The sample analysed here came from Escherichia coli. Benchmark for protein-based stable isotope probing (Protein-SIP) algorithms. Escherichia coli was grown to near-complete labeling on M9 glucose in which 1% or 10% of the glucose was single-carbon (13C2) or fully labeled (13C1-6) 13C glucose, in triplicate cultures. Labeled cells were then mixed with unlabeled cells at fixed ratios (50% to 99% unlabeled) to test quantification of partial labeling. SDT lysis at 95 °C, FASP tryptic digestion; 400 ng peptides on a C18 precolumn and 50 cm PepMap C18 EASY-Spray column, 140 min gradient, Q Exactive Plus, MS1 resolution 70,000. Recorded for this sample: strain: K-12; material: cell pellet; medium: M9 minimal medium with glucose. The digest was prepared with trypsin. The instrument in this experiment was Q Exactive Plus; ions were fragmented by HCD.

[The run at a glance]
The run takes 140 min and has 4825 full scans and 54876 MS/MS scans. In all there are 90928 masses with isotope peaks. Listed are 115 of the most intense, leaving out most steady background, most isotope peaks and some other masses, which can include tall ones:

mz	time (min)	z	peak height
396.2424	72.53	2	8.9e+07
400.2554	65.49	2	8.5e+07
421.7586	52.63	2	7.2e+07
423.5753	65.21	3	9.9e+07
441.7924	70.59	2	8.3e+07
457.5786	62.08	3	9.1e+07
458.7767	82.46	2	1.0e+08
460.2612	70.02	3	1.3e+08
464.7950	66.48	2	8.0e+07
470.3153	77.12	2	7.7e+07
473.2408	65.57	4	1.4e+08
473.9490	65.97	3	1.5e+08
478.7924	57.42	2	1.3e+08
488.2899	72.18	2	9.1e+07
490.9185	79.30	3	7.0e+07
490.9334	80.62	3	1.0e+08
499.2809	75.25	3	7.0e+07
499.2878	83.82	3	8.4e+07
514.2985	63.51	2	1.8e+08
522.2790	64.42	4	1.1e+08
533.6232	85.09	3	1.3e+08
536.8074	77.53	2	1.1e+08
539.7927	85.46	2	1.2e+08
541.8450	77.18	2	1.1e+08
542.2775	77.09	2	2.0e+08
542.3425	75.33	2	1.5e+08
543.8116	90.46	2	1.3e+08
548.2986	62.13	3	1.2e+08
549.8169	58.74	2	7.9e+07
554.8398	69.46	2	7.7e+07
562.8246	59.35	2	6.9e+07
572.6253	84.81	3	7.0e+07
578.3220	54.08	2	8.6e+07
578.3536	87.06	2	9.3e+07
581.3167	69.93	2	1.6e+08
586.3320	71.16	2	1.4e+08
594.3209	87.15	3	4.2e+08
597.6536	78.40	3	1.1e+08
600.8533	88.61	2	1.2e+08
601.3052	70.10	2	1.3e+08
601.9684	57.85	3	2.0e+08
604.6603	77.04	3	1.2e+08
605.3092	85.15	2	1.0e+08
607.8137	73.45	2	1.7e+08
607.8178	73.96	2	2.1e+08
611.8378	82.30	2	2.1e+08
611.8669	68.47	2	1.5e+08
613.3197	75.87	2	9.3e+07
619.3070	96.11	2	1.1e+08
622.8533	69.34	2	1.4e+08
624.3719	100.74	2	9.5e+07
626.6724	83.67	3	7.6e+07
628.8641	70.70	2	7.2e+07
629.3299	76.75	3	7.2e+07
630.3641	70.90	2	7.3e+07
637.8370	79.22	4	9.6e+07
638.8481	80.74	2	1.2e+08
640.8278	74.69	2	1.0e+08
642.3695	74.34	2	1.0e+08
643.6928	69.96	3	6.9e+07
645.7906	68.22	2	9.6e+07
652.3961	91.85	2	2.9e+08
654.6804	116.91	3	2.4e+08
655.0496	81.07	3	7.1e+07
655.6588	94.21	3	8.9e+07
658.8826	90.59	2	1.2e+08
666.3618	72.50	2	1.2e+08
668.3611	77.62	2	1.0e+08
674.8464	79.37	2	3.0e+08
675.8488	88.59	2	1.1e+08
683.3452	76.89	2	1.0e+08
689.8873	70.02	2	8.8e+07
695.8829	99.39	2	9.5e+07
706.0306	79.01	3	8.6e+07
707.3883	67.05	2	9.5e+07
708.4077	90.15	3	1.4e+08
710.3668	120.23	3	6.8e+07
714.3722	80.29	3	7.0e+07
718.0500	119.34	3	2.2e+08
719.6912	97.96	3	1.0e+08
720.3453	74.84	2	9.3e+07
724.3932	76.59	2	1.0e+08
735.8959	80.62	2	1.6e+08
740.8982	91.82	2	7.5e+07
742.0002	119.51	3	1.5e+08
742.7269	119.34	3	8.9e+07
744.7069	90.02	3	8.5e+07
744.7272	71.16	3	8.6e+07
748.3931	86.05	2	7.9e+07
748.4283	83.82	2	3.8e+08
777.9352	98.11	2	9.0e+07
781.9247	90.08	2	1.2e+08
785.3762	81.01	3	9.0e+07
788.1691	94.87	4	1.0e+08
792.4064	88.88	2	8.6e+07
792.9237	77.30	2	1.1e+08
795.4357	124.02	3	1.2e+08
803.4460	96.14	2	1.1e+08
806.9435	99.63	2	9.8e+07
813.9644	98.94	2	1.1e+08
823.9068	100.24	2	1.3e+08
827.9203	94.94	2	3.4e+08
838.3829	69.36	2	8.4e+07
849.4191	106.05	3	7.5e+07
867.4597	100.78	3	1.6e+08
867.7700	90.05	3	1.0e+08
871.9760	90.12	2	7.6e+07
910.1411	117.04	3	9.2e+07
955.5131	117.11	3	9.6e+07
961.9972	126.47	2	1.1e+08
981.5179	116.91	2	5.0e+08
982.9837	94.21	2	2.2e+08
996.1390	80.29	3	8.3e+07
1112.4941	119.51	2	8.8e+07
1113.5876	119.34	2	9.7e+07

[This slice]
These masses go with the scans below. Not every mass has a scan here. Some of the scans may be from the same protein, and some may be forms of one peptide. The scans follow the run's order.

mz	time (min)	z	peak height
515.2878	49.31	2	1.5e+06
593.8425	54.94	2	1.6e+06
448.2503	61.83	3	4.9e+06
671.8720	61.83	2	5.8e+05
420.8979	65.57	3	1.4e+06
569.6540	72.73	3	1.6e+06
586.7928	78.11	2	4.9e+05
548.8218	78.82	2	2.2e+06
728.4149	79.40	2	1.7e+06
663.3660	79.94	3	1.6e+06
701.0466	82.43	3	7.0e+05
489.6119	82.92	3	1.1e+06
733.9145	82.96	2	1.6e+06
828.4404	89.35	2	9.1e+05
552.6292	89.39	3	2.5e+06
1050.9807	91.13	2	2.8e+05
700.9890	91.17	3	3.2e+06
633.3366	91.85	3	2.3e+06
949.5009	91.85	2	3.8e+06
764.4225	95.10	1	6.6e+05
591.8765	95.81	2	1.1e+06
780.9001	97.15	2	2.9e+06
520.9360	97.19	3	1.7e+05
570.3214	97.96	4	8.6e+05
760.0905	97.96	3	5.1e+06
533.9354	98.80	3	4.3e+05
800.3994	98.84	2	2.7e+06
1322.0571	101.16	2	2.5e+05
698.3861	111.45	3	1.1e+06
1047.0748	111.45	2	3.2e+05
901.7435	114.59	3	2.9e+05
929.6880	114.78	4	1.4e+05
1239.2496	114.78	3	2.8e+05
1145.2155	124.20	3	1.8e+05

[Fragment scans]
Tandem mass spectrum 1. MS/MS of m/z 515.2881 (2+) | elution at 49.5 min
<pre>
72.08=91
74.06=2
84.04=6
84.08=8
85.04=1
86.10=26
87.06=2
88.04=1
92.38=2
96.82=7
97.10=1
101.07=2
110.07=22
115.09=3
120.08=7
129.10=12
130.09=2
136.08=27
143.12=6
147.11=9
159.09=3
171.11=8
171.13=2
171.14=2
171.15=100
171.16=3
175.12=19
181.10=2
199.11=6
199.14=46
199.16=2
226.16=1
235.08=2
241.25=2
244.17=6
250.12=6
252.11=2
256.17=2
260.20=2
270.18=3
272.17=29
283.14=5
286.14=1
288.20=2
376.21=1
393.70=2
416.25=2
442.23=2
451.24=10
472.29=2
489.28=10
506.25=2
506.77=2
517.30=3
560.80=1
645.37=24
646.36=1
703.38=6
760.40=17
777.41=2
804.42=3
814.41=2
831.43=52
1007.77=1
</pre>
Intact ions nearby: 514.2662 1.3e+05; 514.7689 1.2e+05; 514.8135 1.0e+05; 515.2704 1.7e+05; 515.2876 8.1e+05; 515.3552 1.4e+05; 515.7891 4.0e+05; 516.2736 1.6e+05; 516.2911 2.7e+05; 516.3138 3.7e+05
Match: VVADGVNSLR
Confidence: 0.99
Alternatives: none close
From: Probable ATP-dependent transporter SufC (sufC, P77499)
Fragment assignments:
175.12 → y(1)
288.20 → y(2)
489.28 → y(4)
645.37 → y(6)
760.40 → y(7)
831.43 → y(8)
199.14 → b(2)
270.18 → b(3)
442.23 → b(5)
814.41 → y(8)-17
171.15 → a(2)
506.77 → precursor-17^2
143.12 → internal VA-28
171.11 → internal VA
286.14 → internal VAD
72.08 → immonium V
86.10 → immonium L/I
87.06 → immonium N
88.04 → immonium D

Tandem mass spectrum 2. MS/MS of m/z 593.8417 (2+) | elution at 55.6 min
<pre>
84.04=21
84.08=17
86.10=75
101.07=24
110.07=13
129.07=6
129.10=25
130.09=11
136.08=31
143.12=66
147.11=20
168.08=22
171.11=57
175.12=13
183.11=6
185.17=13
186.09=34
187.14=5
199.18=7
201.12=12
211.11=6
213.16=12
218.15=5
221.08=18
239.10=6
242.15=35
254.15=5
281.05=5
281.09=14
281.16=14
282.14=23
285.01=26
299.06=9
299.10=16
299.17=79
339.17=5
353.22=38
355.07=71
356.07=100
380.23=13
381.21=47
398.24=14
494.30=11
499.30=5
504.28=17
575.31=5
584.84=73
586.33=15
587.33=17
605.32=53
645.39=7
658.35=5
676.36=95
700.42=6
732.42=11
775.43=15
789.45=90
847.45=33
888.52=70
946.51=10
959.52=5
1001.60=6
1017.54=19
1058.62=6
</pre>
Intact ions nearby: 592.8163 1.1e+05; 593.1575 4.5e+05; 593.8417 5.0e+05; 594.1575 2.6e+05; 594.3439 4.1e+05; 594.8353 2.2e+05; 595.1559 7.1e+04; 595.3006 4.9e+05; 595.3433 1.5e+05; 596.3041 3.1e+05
Match: QGIVLATGGGSVK
Confidence: 0.99
Alternatives: none close
From: Shikimate kinase 1 (aroK, P0A6D9)
Fragment assignments:
147.11 → y(1)
504.28 → y(6)
605.32 → y(7)
676.36 → y(8)
789.45 → y(9)
888.52 → y(10)
1001.60 → y(11)
1058.62 → y(12)
186.09 → b(2)
299.17 → b(3)
398.24 → b(4)
129.10 → y(1)-18
130.09 → y(1)-17
658.35 → y(8)-18
168.08 → b(2)-18
281.16 → b(3)-18
282.14 → b(3)-17
380.23 → b(4)-18
381.21 → b(4)-17
494.30 → b(5)-17
101.07 → a(1)
584.84 → precursor-18^2
143.12 → internal GI-28
171.11 → internal GI
185.17 → internal IV-28
213.16 → internal IV
84.04 → immonium Q-17
84.08 → immonium K-17
86.10 → immonium L/I

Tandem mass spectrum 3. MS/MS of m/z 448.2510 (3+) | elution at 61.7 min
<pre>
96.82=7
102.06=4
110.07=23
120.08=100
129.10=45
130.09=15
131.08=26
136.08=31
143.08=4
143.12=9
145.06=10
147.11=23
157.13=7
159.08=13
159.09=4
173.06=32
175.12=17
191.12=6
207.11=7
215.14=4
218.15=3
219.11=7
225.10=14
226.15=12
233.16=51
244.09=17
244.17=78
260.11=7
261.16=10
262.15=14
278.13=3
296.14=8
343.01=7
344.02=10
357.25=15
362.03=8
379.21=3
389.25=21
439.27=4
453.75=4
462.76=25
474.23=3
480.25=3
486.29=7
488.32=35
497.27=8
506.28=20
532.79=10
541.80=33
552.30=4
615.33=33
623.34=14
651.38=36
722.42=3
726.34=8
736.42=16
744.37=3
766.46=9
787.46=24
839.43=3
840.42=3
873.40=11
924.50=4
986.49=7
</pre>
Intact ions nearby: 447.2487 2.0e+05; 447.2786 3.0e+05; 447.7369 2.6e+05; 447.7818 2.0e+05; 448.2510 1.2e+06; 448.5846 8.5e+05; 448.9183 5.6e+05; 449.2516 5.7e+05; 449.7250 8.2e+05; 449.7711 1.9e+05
Match: LFASHSTIELPK
Confidence: 0.99
Alternatives: none close
From: ATP-dependent RNA helicase DeaD (deaD, Q8XA87)
Fragment assignments:
147.11 → y(1)
244.17 → y(2)
357.25 → y(3)
486.29 → y(4)
787.46 → y(7)
462.76 → y(8)^2
506.28 → y(9)^2
541.80 → y(10)^2
615.33 → y(11)^2
261.16 → b(2)
744.37 → b(7)
986.49 → b(9)
129.10 → y(1)-18
130.09 → y(1)-17
226.15 → y(2)-18
453.75 → y(8)-18^2
497.27 → y(9)-18^2
532.79 → y(10)-18^2
839.43 → b(8)-18
233.16 → a(2)
131.08 → internal AS-28
159.08 → internal AS
191.12 → internal FA-28
215.14 → internal TI
219.11 → internal FA
225.10 → internal SH
278.13 → internal ASH-18
296.14 → internal ASH
102.06 → immonium E
110.07 → immonium H
120.08 → immonium F

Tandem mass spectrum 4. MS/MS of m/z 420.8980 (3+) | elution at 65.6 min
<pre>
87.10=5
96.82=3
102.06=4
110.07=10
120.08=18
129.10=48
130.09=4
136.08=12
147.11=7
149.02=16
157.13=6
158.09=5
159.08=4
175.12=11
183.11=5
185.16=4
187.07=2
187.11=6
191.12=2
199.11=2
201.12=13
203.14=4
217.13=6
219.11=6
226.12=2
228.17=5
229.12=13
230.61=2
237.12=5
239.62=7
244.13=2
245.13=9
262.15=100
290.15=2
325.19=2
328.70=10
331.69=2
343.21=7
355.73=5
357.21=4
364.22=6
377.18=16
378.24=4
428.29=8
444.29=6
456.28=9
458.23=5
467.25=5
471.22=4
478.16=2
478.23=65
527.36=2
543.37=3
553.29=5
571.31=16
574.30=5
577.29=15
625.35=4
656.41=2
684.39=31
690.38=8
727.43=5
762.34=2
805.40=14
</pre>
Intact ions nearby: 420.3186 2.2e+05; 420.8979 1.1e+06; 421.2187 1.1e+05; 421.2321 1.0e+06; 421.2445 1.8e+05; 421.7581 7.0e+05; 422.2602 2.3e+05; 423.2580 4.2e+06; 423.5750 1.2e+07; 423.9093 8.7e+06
Match: LDVKDIVTDSR
Confidence: 0.99
Alternatives: none close
From: Modulator of FtsH protease HflC (hflC, P0ABC5)
Fragment assignments:
175.12 → y(1)
262.15 → y(2)
377.18 → y(3)
478.23 → y(4)
239.62 → y(4)^2
577.29 → y(5)
690.38 → y(6)
805.40 → y(7)
467.25 → y(8)^2
574.30 → y(10)^2
229.12 → b(2)
456.28 → b(4)
571.31 → b(5)
684.39 → b(6)
158.09 → y(1)-17
245.13 → y(2)-17
230.61 → y(4)-18^2
201.12 → a(2)
428.29 → a(4)
228.17 → internal VK
244.13 → internal KD
357.21 → internal KDI
458.23 → internal DVKD

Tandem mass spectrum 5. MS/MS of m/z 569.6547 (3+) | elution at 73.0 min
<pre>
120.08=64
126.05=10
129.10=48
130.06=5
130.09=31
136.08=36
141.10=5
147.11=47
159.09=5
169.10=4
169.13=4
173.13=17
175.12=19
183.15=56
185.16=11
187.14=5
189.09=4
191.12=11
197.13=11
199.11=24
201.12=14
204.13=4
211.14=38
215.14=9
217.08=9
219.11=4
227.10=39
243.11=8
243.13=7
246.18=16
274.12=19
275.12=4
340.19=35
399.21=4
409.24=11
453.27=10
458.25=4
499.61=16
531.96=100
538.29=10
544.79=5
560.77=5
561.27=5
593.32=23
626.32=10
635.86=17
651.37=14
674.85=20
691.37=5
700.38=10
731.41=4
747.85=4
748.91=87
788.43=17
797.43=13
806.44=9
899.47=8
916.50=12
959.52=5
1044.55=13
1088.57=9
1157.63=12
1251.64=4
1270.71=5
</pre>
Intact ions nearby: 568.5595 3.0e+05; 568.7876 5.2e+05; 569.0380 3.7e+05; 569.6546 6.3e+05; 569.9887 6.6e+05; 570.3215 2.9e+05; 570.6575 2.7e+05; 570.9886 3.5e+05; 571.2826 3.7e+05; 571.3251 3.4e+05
Match: IPPELLQQHLEYVK
Confidence: 0.99
Alternatives: none close
From: Uncharacterized protein YhiI (yhiI, P37626)
Fragment assignments:
147.11 → y(1)
246.18 → y(2)
409.24 → y(3)
538.29 → y(4)
651.37 → y(5)
788.43 → y(6)
916.50 → y(7)
1044.55 → y(8)
1157.63 → y(9)
1270.71 → y(10)
635.86 → y(10)^2
700.38 → y(11)^2
748.91 → y(12)^2
499.61 → y(12)^3
797.43 → y(13)^2
531.96 → y(13)^3
211.14 → b(2)
129.10 → y(1)-18
130.09 → y(1)-17
899.47 → y(7)-17
691.37 → y(11)-18^2
183.15 → a(2)
199.11 → internal PE-28
215.14 → internal EL-28
227.10 → internal PE
243.13 → internal EL
340.19 → internal PEL
453.27 → internal PELL
136.08 → immonium Y

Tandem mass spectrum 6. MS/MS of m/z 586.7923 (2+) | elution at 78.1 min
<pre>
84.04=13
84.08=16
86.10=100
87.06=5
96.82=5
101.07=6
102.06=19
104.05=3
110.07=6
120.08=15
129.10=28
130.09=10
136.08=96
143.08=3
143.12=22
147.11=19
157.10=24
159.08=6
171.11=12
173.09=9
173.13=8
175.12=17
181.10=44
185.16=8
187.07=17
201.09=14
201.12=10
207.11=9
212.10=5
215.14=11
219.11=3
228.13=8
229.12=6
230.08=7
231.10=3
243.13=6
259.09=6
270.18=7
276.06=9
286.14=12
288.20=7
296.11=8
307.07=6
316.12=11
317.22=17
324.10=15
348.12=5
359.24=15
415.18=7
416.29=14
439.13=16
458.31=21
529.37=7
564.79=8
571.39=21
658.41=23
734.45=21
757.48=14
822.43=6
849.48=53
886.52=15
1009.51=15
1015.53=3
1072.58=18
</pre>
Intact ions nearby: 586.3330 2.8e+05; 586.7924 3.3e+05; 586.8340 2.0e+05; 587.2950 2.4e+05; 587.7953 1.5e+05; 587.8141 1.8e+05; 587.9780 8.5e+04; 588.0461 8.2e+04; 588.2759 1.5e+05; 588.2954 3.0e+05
Match: YC(+57.02)DYLVALR
Confidence: 0.99
Alternatives: none close
From: Iron(3+)-hydroxamate import ATP-binding protein FhuC (fhuC, P07821)
Fragment assignments:
175.12 → y(1)
288.20 → y(2)
359.24 → y(3)
458.31 → y(4)
571.39 → y(5)
734.45 → y(6)
849.48 → y(7)
1009.51 → y(8)
324.10 → b(2)
439.13 → b(3)
296.11 → a(2)
143.12 → internal VA-28
171.11 → internal VA
276.06 → internal C(+57.02)D
86.10 → immonium L/I
136.08 → immonium Y

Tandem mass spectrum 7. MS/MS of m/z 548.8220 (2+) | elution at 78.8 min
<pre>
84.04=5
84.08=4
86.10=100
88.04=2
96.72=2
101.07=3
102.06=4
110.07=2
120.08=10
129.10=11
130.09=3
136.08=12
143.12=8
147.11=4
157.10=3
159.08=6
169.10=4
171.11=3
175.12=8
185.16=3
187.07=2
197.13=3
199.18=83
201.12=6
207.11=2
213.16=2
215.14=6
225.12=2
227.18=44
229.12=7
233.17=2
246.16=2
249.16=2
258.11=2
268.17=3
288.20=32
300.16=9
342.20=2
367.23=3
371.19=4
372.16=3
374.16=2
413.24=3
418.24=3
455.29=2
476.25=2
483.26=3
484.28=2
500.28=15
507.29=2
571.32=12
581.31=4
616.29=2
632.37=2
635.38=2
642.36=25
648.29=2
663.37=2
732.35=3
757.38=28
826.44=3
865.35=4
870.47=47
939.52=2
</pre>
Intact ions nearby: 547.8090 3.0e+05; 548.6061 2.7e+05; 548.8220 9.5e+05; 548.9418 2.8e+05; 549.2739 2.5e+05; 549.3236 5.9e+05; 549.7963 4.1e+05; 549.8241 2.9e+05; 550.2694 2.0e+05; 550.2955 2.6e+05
Match: LILDAAPDLR
Confidence: 0.99
Alternatives: none close
From: Uncharacterized protein YhiI (yhiI, P37626)
Fragment assignments:
175.12 → y(1)
288.20 → y(2)
500.28 → y(4)
571.32 → y(5)
642.36 → y(6)
757.38 → y(7)
870.47 → y(8)
227.18 → b(2)
455.29 → b(4)
483.26 → y(4)-17
199.18 → a(2)
159.08 → internal DA-28
169.10 → internal AP
187.07 → internal DA
201.12 → internal LD-28
229.12 → internal LD
258.11 → internal DAA
300.16 → internal LDA
342.20 → internal ILD
371.19 → internal LDAA
413.24 → internal ILDA
86.10 → immonium L/I
88.04 → immonium D

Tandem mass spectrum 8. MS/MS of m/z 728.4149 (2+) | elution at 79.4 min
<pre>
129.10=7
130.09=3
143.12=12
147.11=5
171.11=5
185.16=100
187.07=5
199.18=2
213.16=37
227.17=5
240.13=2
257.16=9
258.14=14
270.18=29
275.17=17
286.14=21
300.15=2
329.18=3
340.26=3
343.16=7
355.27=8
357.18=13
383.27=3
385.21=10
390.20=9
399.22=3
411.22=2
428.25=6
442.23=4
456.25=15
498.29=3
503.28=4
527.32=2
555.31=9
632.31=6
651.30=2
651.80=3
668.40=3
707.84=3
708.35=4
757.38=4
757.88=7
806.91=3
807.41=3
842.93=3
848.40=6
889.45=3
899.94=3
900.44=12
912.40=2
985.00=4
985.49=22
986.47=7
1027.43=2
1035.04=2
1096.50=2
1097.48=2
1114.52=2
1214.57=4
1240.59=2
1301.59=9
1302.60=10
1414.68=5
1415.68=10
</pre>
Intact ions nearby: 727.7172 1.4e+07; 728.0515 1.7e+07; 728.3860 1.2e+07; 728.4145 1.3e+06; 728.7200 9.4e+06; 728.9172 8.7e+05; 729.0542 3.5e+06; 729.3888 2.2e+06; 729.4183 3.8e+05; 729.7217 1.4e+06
Match: IILVQGSIPEMQK
Confidence: 0.90
Alternatives: none close
From: Protein TraW (traW, P18472)
Fragment assignments:
147.11 → y(1)
275.17 → y(2)
889.45 → y(8)
227.17 → b(2)
340.26 → b(3)
129.10 → y(1)-18
130.09 → y(1)-17
257.16 → y(2)-18
258.14 → y(2)-17
199.18 → a(2)
Likely interfering peptide: IVGIDAVVLSTQHSEEIDQK (3+, m/z 727.72): b(2) 213.16, b(3) 270.18, b(4) 383.27, y(3) 390.20, b(5) 498.29, y(4) 503.28, b(7) 668.40, y(7) 848.40, y(10) 1214.57, y(11) 1301.59, y(12) 1414.68

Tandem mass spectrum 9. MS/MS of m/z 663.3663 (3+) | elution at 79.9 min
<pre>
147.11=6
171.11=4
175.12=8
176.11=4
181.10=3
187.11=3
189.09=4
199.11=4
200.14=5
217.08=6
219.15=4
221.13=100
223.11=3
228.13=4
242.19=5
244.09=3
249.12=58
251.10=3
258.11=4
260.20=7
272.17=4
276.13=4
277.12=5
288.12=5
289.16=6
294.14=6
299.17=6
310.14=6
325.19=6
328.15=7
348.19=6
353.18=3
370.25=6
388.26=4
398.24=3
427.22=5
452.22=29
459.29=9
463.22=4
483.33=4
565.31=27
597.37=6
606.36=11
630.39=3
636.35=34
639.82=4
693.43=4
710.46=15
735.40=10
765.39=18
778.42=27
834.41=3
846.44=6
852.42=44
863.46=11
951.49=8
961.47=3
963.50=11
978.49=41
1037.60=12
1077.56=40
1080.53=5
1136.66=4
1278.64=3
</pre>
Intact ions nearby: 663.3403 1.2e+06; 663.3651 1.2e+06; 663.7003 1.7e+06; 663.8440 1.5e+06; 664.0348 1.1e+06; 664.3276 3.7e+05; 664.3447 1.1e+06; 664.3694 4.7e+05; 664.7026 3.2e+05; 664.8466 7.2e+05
Match: IKQINLPTEVSEAIYNR
Confidence: 0.99
Alternatives: none close
From: Modulator of FtsH protease HflC (hflC, P0ABC5)
Fragment assignments:
175.12 → y(1)
289.16 → y(2)
452.22 → y(3)
565.31 → y(4)
636.35 → y(5)
765.39 → y(6)
852.42 → y(7)
951.49 → y(8)
1080.53 → y(9)
639.82 → y(11)^2
242.19 → b(2)
370.25 → b(3)
483.33 → b(4)
597.37 → b(5)
710.46 → b(6)
1037.60 → b(9)
1136.66 → b(10)
834.41 → y(7)-18
693.43 → b(6)-17
288.12 → internal SEA
310.14 → internal PTE-18
325.19 → internal NLP
328.15 → internal PTE
348.19 → internal AIY

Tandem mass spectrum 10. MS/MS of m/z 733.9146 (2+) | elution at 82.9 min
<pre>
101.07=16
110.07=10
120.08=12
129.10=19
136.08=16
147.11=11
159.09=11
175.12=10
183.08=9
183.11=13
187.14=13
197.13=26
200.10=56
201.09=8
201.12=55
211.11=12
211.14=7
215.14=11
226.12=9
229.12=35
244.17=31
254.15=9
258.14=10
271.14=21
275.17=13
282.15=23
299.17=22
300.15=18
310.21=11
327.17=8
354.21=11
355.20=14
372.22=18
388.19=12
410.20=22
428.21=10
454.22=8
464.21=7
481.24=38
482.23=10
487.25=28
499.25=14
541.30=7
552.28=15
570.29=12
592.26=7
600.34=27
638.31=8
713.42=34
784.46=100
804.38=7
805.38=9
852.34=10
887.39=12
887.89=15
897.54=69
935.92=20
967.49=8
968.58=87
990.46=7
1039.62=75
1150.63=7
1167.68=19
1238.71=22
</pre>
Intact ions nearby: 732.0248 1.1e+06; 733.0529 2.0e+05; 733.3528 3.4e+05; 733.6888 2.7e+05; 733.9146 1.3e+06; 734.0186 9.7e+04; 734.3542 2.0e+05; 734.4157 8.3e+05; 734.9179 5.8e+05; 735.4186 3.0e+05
Match: EVAQAAIALIDQPK
Confidence: 0.99
Alternatives: none close
From: DNA topoisomerase 4 subunit A (parC, P0AFI3)
Fragment assignments:
147.11 → y(1)
244.17 → y(2)
372.22 → y(3)
487.25 → y(4)
600.34 → y(5)
713.42 → y(6)
784.46 → y(7)
897.54 → y(8)
968.58 → y(9)
1039.62 → y(10)
1167.68 → y(11)
1238.71 → y(12)
229.12 → b(2)
300.15 → b(3)
428.21 → b(4)
499.25 → b(5)
570.29 → b(6)
129.10 → y(1)-18
354.21 → y(3)-18
355.20 → y(3)-17
211.11 → b(2)-18
282.15 → b(3)-18
410.20 → b(4)-18
481.24 → b(5)-18
482.23 → b(5)-17
552.28 → b(6)-18
201.12 → a(2)
200.10 → internal AQ
226.12 → internal QP
271.14 → internal AQA
299.17 → internal VAQ
101.07 → immonium Q

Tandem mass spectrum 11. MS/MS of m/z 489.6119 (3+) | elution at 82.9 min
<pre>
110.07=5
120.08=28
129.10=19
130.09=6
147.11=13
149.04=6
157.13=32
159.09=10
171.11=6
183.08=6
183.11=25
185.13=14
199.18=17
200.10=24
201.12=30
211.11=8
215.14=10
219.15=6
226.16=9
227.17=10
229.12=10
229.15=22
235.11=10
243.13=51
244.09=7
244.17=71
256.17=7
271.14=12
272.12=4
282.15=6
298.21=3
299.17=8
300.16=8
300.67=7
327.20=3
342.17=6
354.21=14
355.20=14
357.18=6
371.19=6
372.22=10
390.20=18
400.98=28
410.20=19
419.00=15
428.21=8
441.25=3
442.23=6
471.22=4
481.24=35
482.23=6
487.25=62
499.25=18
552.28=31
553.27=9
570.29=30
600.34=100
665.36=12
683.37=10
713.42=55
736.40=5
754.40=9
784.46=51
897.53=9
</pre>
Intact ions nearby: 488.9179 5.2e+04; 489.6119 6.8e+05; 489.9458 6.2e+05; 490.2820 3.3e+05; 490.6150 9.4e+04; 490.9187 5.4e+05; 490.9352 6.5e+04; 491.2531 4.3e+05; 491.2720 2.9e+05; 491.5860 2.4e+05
The same neutral mass as scan 10, at another charge and at about the same time. The peaks in common include that scan's b(6), y(1), y(2), y(3), y(4), y(5), y(6) and y(7).
Match: EVAQAAIALIDQPK
Confidence: 0.99
Alternatives: none close
From: DNA topoisomerase 4 subunit A (parC, P0AFI3)
Fragment assignments:
147.11 → y(1)
244.17 → y(2)
372.22 → y(3)
487.25 → y(4)
600.34 → y(5)
300.67 → y(5)^2
713.42 → y(6)
784.46 → y(7)
229.12 → b(2)
300.16 → b(3)
428.21 → b(4)
499.25 → b(5)
570.29 → b(6)
683.37 → b(7)
754.40 → b(8)
129.10 → y(1)-18
130.09 → y(1)-17
226.16 → y(2)-18
354.21 → y(3)-18
355.20 → y(3)-17
211.11 → b(2)-18
282.15 → b(3)-18
410.20 → b(4)-18
481.24 → b(5)-18
552.28 → b(6)-18
665.36 → b(7)-18
736.40 → b(8)-18
201.12 → a(2)
157.13 → internal AI-28
171.11 → internal VA
185.13 → internal AI
199.18 → internal LI-28
200.10 → internal AQ
227.17 → internal LI
244.09 → internal DQ
256.17 → internal AAI
271.14 → internal AQA
298.21 → internal IAL
299.17 → internal VAQ
327.20 → internal AAIA
342.17 → internal AQAA
357.18 → internal IDQ

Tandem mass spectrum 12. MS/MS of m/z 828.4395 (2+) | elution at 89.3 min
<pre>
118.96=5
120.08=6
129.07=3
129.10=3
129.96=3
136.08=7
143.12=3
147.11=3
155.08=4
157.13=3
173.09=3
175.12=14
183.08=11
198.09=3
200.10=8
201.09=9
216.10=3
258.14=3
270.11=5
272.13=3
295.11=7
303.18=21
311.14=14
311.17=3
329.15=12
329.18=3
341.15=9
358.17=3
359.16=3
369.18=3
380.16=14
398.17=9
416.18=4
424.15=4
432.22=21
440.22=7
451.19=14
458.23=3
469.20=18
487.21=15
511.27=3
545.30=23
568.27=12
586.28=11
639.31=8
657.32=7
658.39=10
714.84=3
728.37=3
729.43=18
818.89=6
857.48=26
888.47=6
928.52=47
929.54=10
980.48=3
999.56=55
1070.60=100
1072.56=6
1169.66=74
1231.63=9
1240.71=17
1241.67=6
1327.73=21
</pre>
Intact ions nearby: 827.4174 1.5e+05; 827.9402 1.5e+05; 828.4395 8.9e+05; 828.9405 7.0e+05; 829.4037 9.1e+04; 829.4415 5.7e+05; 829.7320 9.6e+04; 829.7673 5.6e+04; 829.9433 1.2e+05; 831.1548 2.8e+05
Match: EAQSAVAAAQALLEQR
Confidence: 0.99
Alternatives: none close
From: Uncharacterized protein YhiI (yhiI, P37626)
Fragment assignments:
175.12 → y(1)
303.18 → y(2)
432.22 → y(3)
545.30 → y(4)
658.39 → y(5)
729.43 → y(6)
857.48 → y(7)
928.52 → y(8)
999.56 → y(9)
1070.60 → y(10)
1169.66 → y(11)
1240.71 → y(12)
1327.73 → y(13)
201.09 → b(2)
329.15 → b(3)
416.18 → b(4)
487.21 → b(5)
586.28 → b(6)
657.32 → b(7)
183.08 → b(2)-18
311.14 → b(3)-18
398.17 → b(4)-18
469.20 → b(5)-18
568.27 → b(6)-18
639.31 → b(7)-18
980.48 → b(11)-18
173.09 → a(2)
198.09 → internal QS-18
200.10 → internal AQ
216.10 → internal QS
258.14 → internal SAV
329.18 → internal SAVA
358.17 → internal AQSA

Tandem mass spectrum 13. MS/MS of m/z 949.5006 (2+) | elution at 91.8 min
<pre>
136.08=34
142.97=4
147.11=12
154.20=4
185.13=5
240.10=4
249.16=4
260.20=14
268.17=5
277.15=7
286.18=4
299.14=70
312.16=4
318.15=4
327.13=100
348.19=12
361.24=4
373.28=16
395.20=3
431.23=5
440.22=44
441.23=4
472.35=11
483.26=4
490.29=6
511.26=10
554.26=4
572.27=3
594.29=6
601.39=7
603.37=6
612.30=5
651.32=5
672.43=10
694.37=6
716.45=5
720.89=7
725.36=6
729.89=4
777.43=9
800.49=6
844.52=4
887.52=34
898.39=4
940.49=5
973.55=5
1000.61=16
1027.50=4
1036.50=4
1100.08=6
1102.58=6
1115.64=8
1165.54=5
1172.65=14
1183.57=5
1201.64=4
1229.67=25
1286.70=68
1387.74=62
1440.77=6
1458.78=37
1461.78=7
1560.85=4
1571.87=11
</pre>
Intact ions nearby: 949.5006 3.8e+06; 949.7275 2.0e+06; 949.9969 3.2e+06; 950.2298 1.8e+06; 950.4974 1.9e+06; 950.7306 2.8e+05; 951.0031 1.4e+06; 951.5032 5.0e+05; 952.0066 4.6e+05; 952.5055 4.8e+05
Match: YYLATGGGDISQAEVLLK
Confidence: 0.99
Alternatives: none close
From: Modulator of FtsH protease HflC (hflC, P0ABC5)
Fragment assignments:
147.11 → y(1)
260.20 → y(2)
373.28 → y(3)
472.35 → y(4)
601.39 → y(5)
672.43 → y(6)
800.49 → y(7)
887.52 → y(8)
1000.61 → y(9)
1115.64 → y(10)
1172.65 → y(11)
1229.67 → y(12)
1286.70 → y(13)
1387.74 → y(14)
694.37 → y(14)^2
1458.78 → y(15)
729.89 → y(15)^2
1571.87 → y(16)
327.13 → b(2)
440.22 → b(3)
511.26 → b(4)
612.30 → b(5)
898.39 → b(9)
1440.77 → y(15)-18
720.89 → y(15)-18^2
777.43 → y(16)-18^2
594.29 → b(5)-18
651.32 → b(6)-18
299.14 → a(2)
483.26 → a(4)
940.49 → precursor-18^2
185.13 → internal LA
249.16 → internal YL-28
268.17 → internal LAT-18
277.15 → internal YL
286.18 → internal LAT
348.19 → internal YLA
136.08 → immonium Y
Likely interfering peptide: ESLEQRPDVEQADVSITEAHVTGTASAEQLIETIK (4+, m/z 949.48): y(3) 361.24, y(4) 490.29, y(5) 603.37, y(6) 716.45, y(7) 844.52, b(10) 1183.57, y(14) 1461.78, y(15) 1560.85

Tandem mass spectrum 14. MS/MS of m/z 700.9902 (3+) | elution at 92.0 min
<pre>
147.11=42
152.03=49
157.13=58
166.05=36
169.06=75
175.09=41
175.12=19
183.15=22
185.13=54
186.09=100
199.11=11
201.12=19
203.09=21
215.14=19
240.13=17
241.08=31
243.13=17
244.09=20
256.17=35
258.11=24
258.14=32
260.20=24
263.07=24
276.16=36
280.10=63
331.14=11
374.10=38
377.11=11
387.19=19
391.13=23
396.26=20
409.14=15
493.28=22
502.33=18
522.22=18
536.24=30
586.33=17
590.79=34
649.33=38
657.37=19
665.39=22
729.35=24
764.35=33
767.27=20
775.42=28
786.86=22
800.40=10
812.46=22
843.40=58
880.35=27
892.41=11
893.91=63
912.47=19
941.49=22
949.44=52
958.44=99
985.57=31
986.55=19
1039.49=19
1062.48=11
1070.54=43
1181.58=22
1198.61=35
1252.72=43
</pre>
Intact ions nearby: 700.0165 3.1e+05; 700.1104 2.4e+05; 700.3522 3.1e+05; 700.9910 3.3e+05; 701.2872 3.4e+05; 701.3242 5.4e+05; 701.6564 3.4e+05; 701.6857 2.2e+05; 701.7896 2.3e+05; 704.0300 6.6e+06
Match: GQETLDRFDFQDLMEEK
Confidence: 0.99
Alternatives: none close
From: Probable ATP-dependent transporter SufC (sufC, P77499)
Fragment assignments:
147.11 → y(1)
276.16 → y(2)
536.24 → y(4)
649.33 → y(5)
764.35 → y(6)
892.41 → y(7)
1039.49 → y(8)
729.35 → y(11)^2
786.86 → y(12)^2
843.40 → y(13)^2
893.91 → y(14)^2
958.44 → y(15)^2
186.09 → b(2)
800.40 → b(7)
1062.48 → b(9)
258.14 → y(2)-18
387.19 → y(3)-18
949.44 → y(15)-18^2
169.06 → b(2)-17

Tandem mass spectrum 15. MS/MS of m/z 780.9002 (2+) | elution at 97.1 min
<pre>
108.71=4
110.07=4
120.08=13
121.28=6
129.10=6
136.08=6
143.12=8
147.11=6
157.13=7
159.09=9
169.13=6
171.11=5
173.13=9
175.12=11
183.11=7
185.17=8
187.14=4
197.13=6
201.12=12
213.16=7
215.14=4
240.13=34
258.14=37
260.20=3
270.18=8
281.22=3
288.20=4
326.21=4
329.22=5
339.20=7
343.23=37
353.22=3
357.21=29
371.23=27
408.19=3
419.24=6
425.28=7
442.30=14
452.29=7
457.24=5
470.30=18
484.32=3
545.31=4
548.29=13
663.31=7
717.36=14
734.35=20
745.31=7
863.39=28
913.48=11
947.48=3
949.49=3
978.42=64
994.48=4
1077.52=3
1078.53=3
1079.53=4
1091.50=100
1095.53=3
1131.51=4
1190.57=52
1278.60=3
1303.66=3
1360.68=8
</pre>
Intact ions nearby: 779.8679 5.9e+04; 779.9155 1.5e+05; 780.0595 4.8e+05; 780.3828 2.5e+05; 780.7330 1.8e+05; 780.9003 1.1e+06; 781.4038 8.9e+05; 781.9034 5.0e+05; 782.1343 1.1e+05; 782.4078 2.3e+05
Match: LSGLVLDEADEMLR
Confidence: 0.99
Alternatives: none close
From: ATP-dependent RNA helicase DeaD (deaD, Q8XA87)
Fragment assignments:
175.12 → y(1)
288.20 → y(2)
419.24 → y(3)
548.29 → y(4)
663.31 → y(5)
734.35 → y(6)
863.39 → y(7)
978.42 → y(8)
1091.50 → y(9)
1190.57 → y(10)
1303.66 → y(11)
1360.68 → y(12)
201.12 → b(2)
258.14 → b(3)
371.23 → b(4)
470.30 → b(5)
183.11 → b(2)-18
240.13 → b(3)-18
353.22 → b(4)-18
452.29 → b(5)-18
173.13 → a(2)
343.23 → a(4)
442.30 → a(5)
143.12 → internal GL-28
171.11 → internal GL
185.17 → internal LV-28
213.16 → internal LV
270.18 → internal GLV
357.21 → internal SGLV

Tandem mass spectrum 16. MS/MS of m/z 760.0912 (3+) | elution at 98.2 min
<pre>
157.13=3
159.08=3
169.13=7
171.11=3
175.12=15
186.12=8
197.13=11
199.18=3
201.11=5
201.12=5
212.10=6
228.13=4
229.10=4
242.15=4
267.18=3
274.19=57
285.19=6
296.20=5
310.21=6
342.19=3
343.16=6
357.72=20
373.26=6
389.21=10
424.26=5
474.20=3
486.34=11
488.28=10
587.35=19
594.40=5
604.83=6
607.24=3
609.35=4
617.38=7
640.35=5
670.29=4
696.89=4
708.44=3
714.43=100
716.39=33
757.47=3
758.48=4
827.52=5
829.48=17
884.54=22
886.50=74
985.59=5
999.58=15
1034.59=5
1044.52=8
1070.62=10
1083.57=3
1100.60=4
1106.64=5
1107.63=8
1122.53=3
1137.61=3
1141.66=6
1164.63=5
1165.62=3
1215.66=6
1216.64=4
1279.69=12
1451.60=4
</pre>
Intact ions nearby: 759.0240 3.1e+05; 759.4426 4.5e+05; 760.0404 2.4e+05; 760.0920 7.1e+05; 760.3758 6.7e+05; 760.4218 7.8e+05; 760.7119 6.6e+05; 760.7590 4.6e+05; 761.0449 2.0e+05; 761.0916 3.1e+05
Match: GKVPVINPNSMAALGIEVVDVR
Confidence: 0.99
Alternatives: none close
From: Modulator of FtsH protease HflC (hflC, P0ABC5)
Fragment assignments:
175.12 → y(1)
274.19 → y(2)
389.21 → y(3)
488.28 → y(4)
587.35 → y(5)
716.39 → y(6)
829.48 → y(7)
886.50 → y(8)
999.58 → y(9)
1070.62 → y(10)
1141.66 → y(11)
186.12 → b(2)
285.19 → b(3)
594.40 → b(6)
708.44 → b(7)
1137.61 → b(11)
604.83 → b(12)^2
1279.69 → b(13)
640.35 → b(13)^2
696.89 → b(14)^2
267.18 → b(3)-18
169.13 → internal VP-28
171.11 → internal LG
197.13 → internal VP
212.10 → internal NP
228.13 → internal IN
242.15 → internal ALG
296.20 → internal VPV
310.21 → internal PVI
424.26 → internal PVIN
Likely interfering peptide: ASTTMDVQSAADDTGLPMLVVR (3+, m/z 760.04): b(2) 159.08, y(3) 373.26, y(4) 486.34, y(5) 617.38, y(6) 714.43, y(7) 827.52, y(8) 884.54, y(9) 985.59, b(15) 1451.60

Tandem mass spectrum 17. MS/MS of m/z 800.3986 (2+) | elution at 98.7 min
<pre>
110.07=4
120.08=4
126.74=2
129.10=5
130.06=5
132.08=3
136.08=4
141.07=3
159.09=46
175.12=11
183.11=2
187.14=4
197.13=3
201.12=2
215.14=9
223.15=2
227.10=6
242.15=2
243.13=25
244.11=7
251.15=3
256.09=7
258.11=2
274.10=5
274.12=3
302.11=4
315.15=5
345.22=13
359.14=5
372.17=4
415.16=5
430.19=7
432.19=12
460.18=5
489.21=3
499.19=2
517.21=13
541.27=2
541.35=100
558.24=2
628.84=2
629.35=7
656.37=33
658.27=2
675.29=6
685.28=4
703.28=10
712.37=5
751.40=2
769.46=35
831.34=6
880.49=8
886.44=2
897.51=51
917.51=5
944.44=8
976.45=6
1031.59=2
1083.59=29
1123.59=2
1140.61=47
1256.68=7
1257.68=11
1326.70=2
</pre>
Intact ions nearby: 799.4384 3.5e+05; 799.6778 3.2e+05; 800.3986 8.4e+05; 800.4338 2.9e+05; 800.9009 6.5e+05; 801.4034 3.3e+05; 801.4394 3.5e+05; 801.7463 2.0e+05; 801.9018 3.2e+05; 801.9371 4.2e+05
Match: ASDWGWQIDPVGLR
Confidence: 0.99
Alternatives: none close
From: 6-phospho-beta-glucosidase BglA (bglA, Q46829)
Fragment assignments:
175.12 → y(1)
345.22 → y(3)
541.35 → y(5)
656.37 → y(6)
769.46 → y(7)
897.51 → y(8)
1083.59 → y(9)
1140.61 → y(10)
1326.70 → y(11)
274.10 → b(3)
460.18 → b(4)
517.21 → b(5)
703.28 → b(6)
831.34 → b(7)
880.49 → y(8)-17
1123.59 → y(10)-17
141.07 → b(2)-18
256.09 → b(3)-18
499.19 → b(5)-18
685.28 → b(6)-18
432.19 → a(4)
489.21 → a(5)
675.29 → a(6)
197.13 → internal PV
242.15 → internal QI
244.11 → internal WG
302.11 → internal DW
315.15 → internal WQ
359.14 → internal DWG
372.17 → internal GWQ
430.19 → internal WGW
159.09 → immonium W

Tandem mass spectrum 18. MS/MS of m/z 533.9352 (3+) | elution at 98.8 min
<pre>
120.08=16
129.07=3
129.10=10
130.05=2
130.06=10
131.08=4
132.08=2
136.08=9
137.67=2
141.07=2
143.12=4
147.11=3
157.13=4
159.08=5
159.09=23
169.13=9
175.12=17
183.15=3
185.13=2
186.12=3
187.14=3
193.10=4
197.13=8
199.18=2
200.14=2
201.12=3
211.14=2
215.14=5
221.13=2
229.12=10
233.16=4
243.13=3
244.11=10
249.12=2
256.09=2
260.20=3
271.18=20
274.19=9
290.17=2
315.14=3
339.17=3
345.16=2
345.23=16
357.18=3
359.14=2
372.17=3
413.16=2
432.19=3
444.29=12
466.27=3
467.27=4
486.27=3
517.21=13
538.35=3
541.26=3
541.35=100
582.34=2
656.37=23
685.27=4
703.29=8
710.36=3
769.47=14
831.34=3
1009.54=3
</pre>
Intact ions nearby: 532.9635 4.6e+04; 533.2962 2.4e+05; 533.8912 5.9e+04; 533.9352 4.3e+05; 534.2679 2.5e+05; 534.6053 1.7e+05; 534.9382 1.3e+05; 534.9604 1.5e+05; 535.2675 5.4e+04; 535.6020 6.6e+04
Same neutral mass as scan 17, in a different charge state and at about the same time. Shared peaks include that scan's b(5), b(6), b(7), y(1), y(3), y(5), y(6) and y(7).
Match: ASDWGWQIDPVGLR
Confidence: 0.99
Alternatives: none close
From: 6-phospho-beta-glucosidase BglA (bglA, Q46829)
Fragment assignments:
175.12 → y(1)
345.23 → y(3)
444.29 → y(4)
541.35 → y(5)
271.18 → y(5)^2
656.37 → y(6)
769.47 → y(7)
159.08 → b(2)
517.21 → b(5)
703.29 → b(6)
831.34 → b(7)
141.07 → b(2)-18
256.09 → b(3)-18
685.27 → b(6)-18
131.08 → a(2)
169.13 → internal PV-28
197.13 → internal PV
201.12 → internal ID-28
229.12 → internal ID
244.11 → internal WG
315.14 → internal WQ
357.18 → internal QID
359.14 → internal DWG
372.17 → internal GWQ
159.09 → immonium W

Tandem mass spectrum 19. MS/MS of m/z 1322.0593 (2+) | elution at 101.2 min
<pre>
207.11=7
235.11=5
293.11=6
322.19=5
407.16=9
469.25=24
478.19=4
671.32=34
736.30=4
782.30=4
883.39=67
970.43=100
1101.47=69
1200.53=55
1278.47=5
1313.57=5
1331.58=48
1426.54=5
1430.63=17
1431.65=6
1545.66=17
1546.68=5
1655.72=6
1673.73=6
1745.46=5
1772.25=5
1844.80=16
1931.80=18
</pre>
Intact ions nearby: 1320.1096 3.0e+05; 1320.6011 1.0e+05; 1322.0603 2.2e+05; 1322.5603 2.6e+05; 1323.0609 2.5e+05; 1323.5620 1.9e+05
Match: AYENSFSGNQDVMVMSPDSDFFR
Confidence: 0.99
Alternatives: none close
From: Modulator of FtsH protease HflC (hflC, P0ABC5)
Fragment assignments:
322.19 → y(2)
469.25 → y(3)
671.32 → y(5)
883.39 → y(7)
970.43 → y(8)
1101.47 → y(9)
1200.53 → y(10)
1331.58 → y(11)
1430.63 → y(12)
1545.66 → y(13)
1673.73 → y(14)
1844.80 → y(16)
1931.80 → y(17)
235.11 → b(2)
478.19 → b(4)
782.30 → b(7)-17
1426.54 → b(13)-17
207.11 → a(2)
1313.57 → precursor-17^2
293.11 → internal YE
407.16 → internal YEN

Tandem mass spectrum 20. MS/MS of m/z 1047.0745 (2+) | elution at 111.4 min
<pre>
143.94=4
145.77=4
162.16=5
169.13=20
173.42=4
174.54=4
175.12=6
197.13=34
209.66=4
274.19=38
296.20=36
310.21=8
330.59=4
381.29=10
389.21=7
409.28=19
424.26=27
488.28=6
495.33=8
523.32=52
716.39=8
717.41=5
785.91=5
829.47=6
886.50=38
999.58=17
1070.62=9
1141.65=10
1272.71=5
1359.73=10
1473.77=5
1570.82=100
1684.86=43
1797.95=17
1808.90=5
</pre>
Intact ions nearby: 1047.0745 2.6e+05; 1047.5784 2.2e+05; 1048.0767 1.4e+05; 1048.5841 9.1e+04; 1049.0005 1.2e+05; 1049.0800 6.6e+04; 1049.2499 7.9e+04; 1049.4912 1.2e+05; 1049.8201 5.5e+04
Relative to scan 16, this peptide measures about 185.12 Da lighter. Recurring here: that scan's y(3), y(4), y(6), y(7), y(8), y(9), y(10) and y(11). Shifted by that mass: that scan's b(6) to 409.28 (b(4) here), b(7) to 523.32 (b(5) here).
Match: VPVINPNSMAALGIEVVDVR
Confidence: 0.99
Alternatives: none close
From: Modulator of FtsH protease HflC (hflC, P0ABC5)
Fragment assignments:
175.12 → y(1)
274.19 → y(2)
389.21 → y(3)
488.28 → y(4)
716.39 → y(6)
829.47 → y(7)
886.50 → y(8)
999.58 → y(9)
1070.62 → y(10)
1141.65 → y(11)
1272.71 → y(12)
1359.73 → y(13)
1473.77 → y(14)
1570.82 → y(15)
785.91 → y(15)^2
1684.86 → y(16)
1797.95 → y(17)
197.13 → b(2)
296.20 → b(3)
409.28 → b(4)
523.32 → b(5)
169.13 → a(2)
381.29 → a(4)
495.33 → a(5)
310.21 → internal PVI
424.26 → internal PVIN

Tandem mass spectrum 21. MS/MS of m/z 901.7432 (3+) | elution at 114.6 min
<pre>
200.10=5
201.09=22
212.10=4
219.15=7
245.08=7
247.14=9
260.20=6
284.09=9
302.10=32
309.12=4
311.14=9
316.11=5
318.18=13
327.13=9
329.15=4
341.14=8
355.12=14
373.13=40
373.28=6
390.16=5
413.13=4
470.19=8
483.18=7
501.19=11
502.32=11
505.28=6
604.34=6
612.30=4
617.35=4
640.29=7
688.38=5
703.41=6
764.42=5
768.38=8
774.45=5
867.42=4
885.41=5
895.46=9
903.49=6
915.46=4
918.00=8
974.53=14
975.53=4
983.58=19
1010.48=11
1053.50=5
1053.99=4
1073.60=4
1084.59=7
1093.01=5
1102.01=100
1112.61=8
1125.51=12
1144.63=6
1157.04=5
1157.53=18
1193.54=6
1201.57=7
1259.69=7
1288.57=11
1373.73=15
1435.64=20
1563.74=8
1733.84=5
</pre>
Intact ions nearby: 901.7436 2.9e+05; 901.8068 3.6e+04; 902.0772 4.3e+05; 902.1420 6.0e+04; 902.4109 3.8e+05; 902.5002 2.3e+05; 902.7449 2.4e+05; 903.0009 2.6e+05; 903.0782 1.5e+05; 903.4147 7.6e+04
Match: GDEAQPNEEGLKFYDDMFDELLK
Confidence: 0.99
Alternatives: none close
From: 6-phospho-beta-glucosidase BglA (bglA, Q46829)
Fragment assignments:
260.20 → y(2)
373.28 → y(3)
502.32 → y(4)
617.35 → y(5)
764.42 → y(6)
895.46 → y(7)
1010.48 → y(8)
1125.51 → y(9)
1288.57 → y(10)
1435.64 → y(11)
1563.74 → y(12)
1733.84 → y(14)
867.42 → y(14)^2
1102.01 → y(18)^2
1201.57 → y(20)^2
302.10 → b(3)
373.13 → b(4)
501.19 → b(5)
1093.01 → y(18)-18^2
1157.04 → y(19)-18^2
1157.53 → y(19)-17^2
284.09 → b(3)-18
355.12 → b(4)-18
483.18 → b(5)-18
200.10 → internal AQ
201.09 → internal EA
212.10 → internal PN
245.08 → internal DE
311.14 → internal EAQ-18
316.11 → internal DEA
329.15 → internal EAQ
341.14 → internal PNE
470.19 → internal PNEE
640.29 → internal PNEEGL

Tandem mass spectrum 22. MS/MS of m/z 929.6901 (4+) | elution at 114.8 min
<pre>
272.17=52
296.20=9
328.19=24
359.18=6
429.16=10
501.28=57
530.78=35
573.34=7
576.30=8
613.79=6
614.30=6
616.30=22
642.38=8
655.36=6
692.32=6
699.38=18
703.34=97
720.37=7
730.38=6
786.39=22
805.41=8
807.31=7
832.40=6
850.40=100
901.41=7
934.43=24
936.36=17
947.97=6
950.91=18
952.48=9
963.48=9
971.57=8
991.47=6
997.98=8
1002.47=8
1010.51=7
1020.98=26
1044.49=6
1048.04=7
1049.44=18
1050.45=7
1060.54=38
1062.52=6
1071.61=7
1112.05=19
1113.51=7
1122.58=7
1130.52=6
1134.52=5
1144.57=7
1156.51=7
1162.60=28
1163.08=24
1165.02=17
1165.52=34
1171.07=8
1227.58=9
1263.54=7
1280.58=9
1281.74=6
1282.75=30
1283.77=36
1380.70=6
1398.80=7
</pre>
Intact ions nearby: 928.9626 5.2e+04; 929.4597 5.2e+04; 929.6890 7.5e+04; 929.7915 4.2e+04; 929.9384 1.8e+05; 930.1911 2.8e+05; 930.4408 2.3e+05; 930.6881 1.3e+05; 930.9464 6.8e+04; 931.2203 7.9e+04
Match: DLVPDTDSYQEIFAQPHLIDENDPLFSDTQPR
Confidence: 0.90
Alternatives: none close
From: Putative Lon protease homolog (ycbZ, P75867)
Fragment assignments:
272.17 → y(2)
501.28 → y(4)
616.30 → y(5)
703.34 → y(6)
850.40 → y(7)
1060.54 → y(9)
328.19 → b(3)
1263.54 → b(11)
832.40 → y(7)-18
429.16 → internal PDTD

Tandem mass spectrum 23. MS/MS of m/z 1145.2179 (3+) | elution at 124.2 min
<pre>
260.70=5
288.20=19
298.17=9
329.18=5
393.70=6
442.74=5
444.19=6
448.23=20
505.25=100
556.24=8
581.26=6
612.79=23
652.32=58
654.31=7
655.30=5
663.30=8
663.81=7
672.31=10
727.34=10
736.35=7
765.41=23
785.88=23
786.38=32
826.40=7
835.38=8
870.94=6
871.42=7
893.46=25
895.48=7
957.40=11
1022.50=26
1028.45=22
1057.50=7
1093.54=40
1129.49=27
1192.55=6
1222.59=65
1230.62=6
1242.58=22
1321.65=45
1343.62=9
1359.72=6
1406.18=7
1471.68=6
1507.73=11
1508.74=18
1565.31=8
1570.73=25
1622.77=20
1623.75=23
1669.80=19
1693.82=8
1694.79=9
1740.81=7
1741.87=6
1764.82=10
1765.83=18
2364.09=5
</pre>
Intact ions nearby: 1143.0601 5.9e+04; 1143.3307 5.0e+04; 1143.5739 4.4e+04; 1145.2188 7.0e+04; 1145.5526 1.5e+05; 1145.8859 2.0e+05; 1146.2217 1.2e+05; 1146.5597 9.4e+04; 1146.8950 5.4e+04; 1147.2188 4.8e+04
Match: HAVSADDNFATLTQVVAADWVEAEQLFGC(+57.02)LR
Confidence: 0.99
Alternatives: none close
From: Putative Lon protease homolog (ycbZ, P75867)
Fragment assignments:
288.20 → y(2)
448.23 → y(3)
505.25 → y(4)
652.32 → y(5)
765.41 → y(6)
893.46 → y(7)
1022.50 → y(8)
1093.54 → y(9)
1222.59 → y(10)
1321.65 → y(11)
1507.73 → y(12)
1622.77 → y(13)
1693.82 → y(14)
1764.82 → y(15)
581.26 → b(6)
957.40 → b(9)
1028.45 → b(10)
1129.49 → b(11)
1242.58 → b(12)
1343.62 → b(13)
672.31 → b(13)^2
1471.68 → b(14)
736.35 → b(14)^2
1570.73 → b(15)
785.88 → b(15)^2
1669.80 → b(16)
870.94 → b(17)^2
1230.62 → y(22)-17^2
556.24 → b(11)-18^2
612.79 → b(12)-18^2
663.30 → b(13)-18^2
663.81 → b(13)-17^2
727.34 → b(14)-18^2
826.40 → b(16)-18^2
329.18 → internal TQV
444.19 → internal AADW
786.38 → b(15)^2 13C
1508.74 → y(12) 13C
1765.83 → y(15) 13C

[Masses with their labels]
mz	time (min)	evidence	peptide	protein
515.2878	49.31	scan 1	VVADGVNSLR	sufC
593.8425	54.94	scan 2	QGIVLATGGGSVK	aroK
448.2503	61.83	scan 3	LFASHSTIELPK	deaD
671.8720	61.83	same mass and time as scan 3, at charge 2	LFASHSTIELPK	deaD
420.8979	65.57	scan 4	LDVKDIVTDSR	hflC
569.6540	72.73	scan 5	IPPELLQQHLEYVK	yhiI
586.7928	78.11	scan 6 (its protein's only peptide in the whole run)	YC(+57.02)DYLVALR	fhuC (rests on one peptide)
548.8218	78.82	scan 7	LILDAAPDLR	yhiI
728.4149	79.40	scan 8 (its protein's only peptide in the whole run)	IILVQGSIPEMQK	traW (rests on one peptide)
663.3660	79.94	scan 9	IKQINLPTEVSEAIYNR	hflC
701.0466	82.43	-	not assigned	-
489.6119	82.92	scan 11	EVAQAAIALIDQPK	parC
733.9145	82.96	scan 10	EVAQAAIALIDQPK	parC
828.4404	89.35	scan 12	EAQSAVAAAQALLEQR	yhiI
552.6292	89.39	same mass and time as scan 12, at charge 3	EAQSAVAAAQALLEQR	yhiI
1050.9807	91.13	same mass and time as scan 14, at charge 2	GQETLDRFDFQDLMEEK	sufC
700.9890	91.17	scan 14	GQETLDRFDFQDLMEEK	sufC
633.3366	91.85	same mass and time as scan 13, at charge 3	YYLATGGGDISQAEVLLK	hflC
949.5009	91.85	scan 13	YYLATGGGDISQAEVLLK	hflC
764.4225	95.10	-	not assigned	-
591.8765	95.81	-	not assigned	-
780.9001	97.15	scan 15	LSGLVLDEADEMLR	deaD
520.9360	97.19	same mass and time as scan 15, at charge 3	LSGLVLDEADEMLR	deaD
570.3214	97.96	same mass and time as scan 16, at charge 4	GKVPVINPNSMAALGIEVVDVR	hflC
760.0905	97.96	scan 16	GKVPVINPNSMAALGIEVVDVR	hflC
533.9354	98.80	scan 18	ASDWGWQIDPVGLR	bglA
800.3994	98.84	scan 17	ASDWGWQIDPVGLR	bglA
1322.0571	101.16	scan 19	AYENSFSGNQDVMVMSPDSDFFR	hflC
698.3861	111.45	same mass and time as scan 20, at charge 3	VPVINPNSMAALGIEVVDVR	hflC
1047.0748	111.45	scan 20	VPVINPNSMAALGIEVVDVR	hflC
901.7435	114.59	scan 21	GDEAQPNEEGLKFYDDMFDELLK	bglA
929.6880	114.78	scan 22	DLVPDTDSYQEIFAQPHLIDENDPLFSDTQPR	ycbZ
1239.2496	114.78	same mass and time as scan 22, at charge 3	DLVPDTDSYQEIFAQPHLIDENDPLFSDTQPR	ycbZ
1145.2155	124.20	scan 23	HAVSADDNFATLTQVVAADWVEAEQLFGC(+57.02)LR	ycbZ

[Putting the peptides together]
- Scans 1 and 14: 2 peptides of Probable ATP-dependent transporter SufC (sufC, P77499). These scans cover residues 111-127 and 183-192 of its 248 residues.
- Scans 3 and 15: 2 peptides of ATP-dependent RNA helicase DeaD (deaD, Q8XA87). These scans cover residues 150-163 and 524-535 of its 629 residues.
- Scans 4, 9, 13, 16, 19 and 20: 6 peptides of Modulator of FtsH protease HflC (hflC, P0ABC5). These scans cover residues 103-120, 134-144, 188-226 and 302-324 of its 334 residues.
- Scans 5, 7 and 12: 3 peptides of Uncharacterized protein YhiI (yhiI, P37626). These scans cover residues 96-111, 270-279 and 315-328 of its 355 residues.
- Scans 17, 18 and 21: 2 peptides of 6-phospho-beta-glucosidase BglA (bglA, Q46829). These scans cover residues 101-123 and 346-359 of its 479 residues.
- Scans 22 and 23: 2 peptides of Putative Lon protease homolog (ycbZ, P75867). These scans cover residues 10-41 and 103-133 of its 586 residues.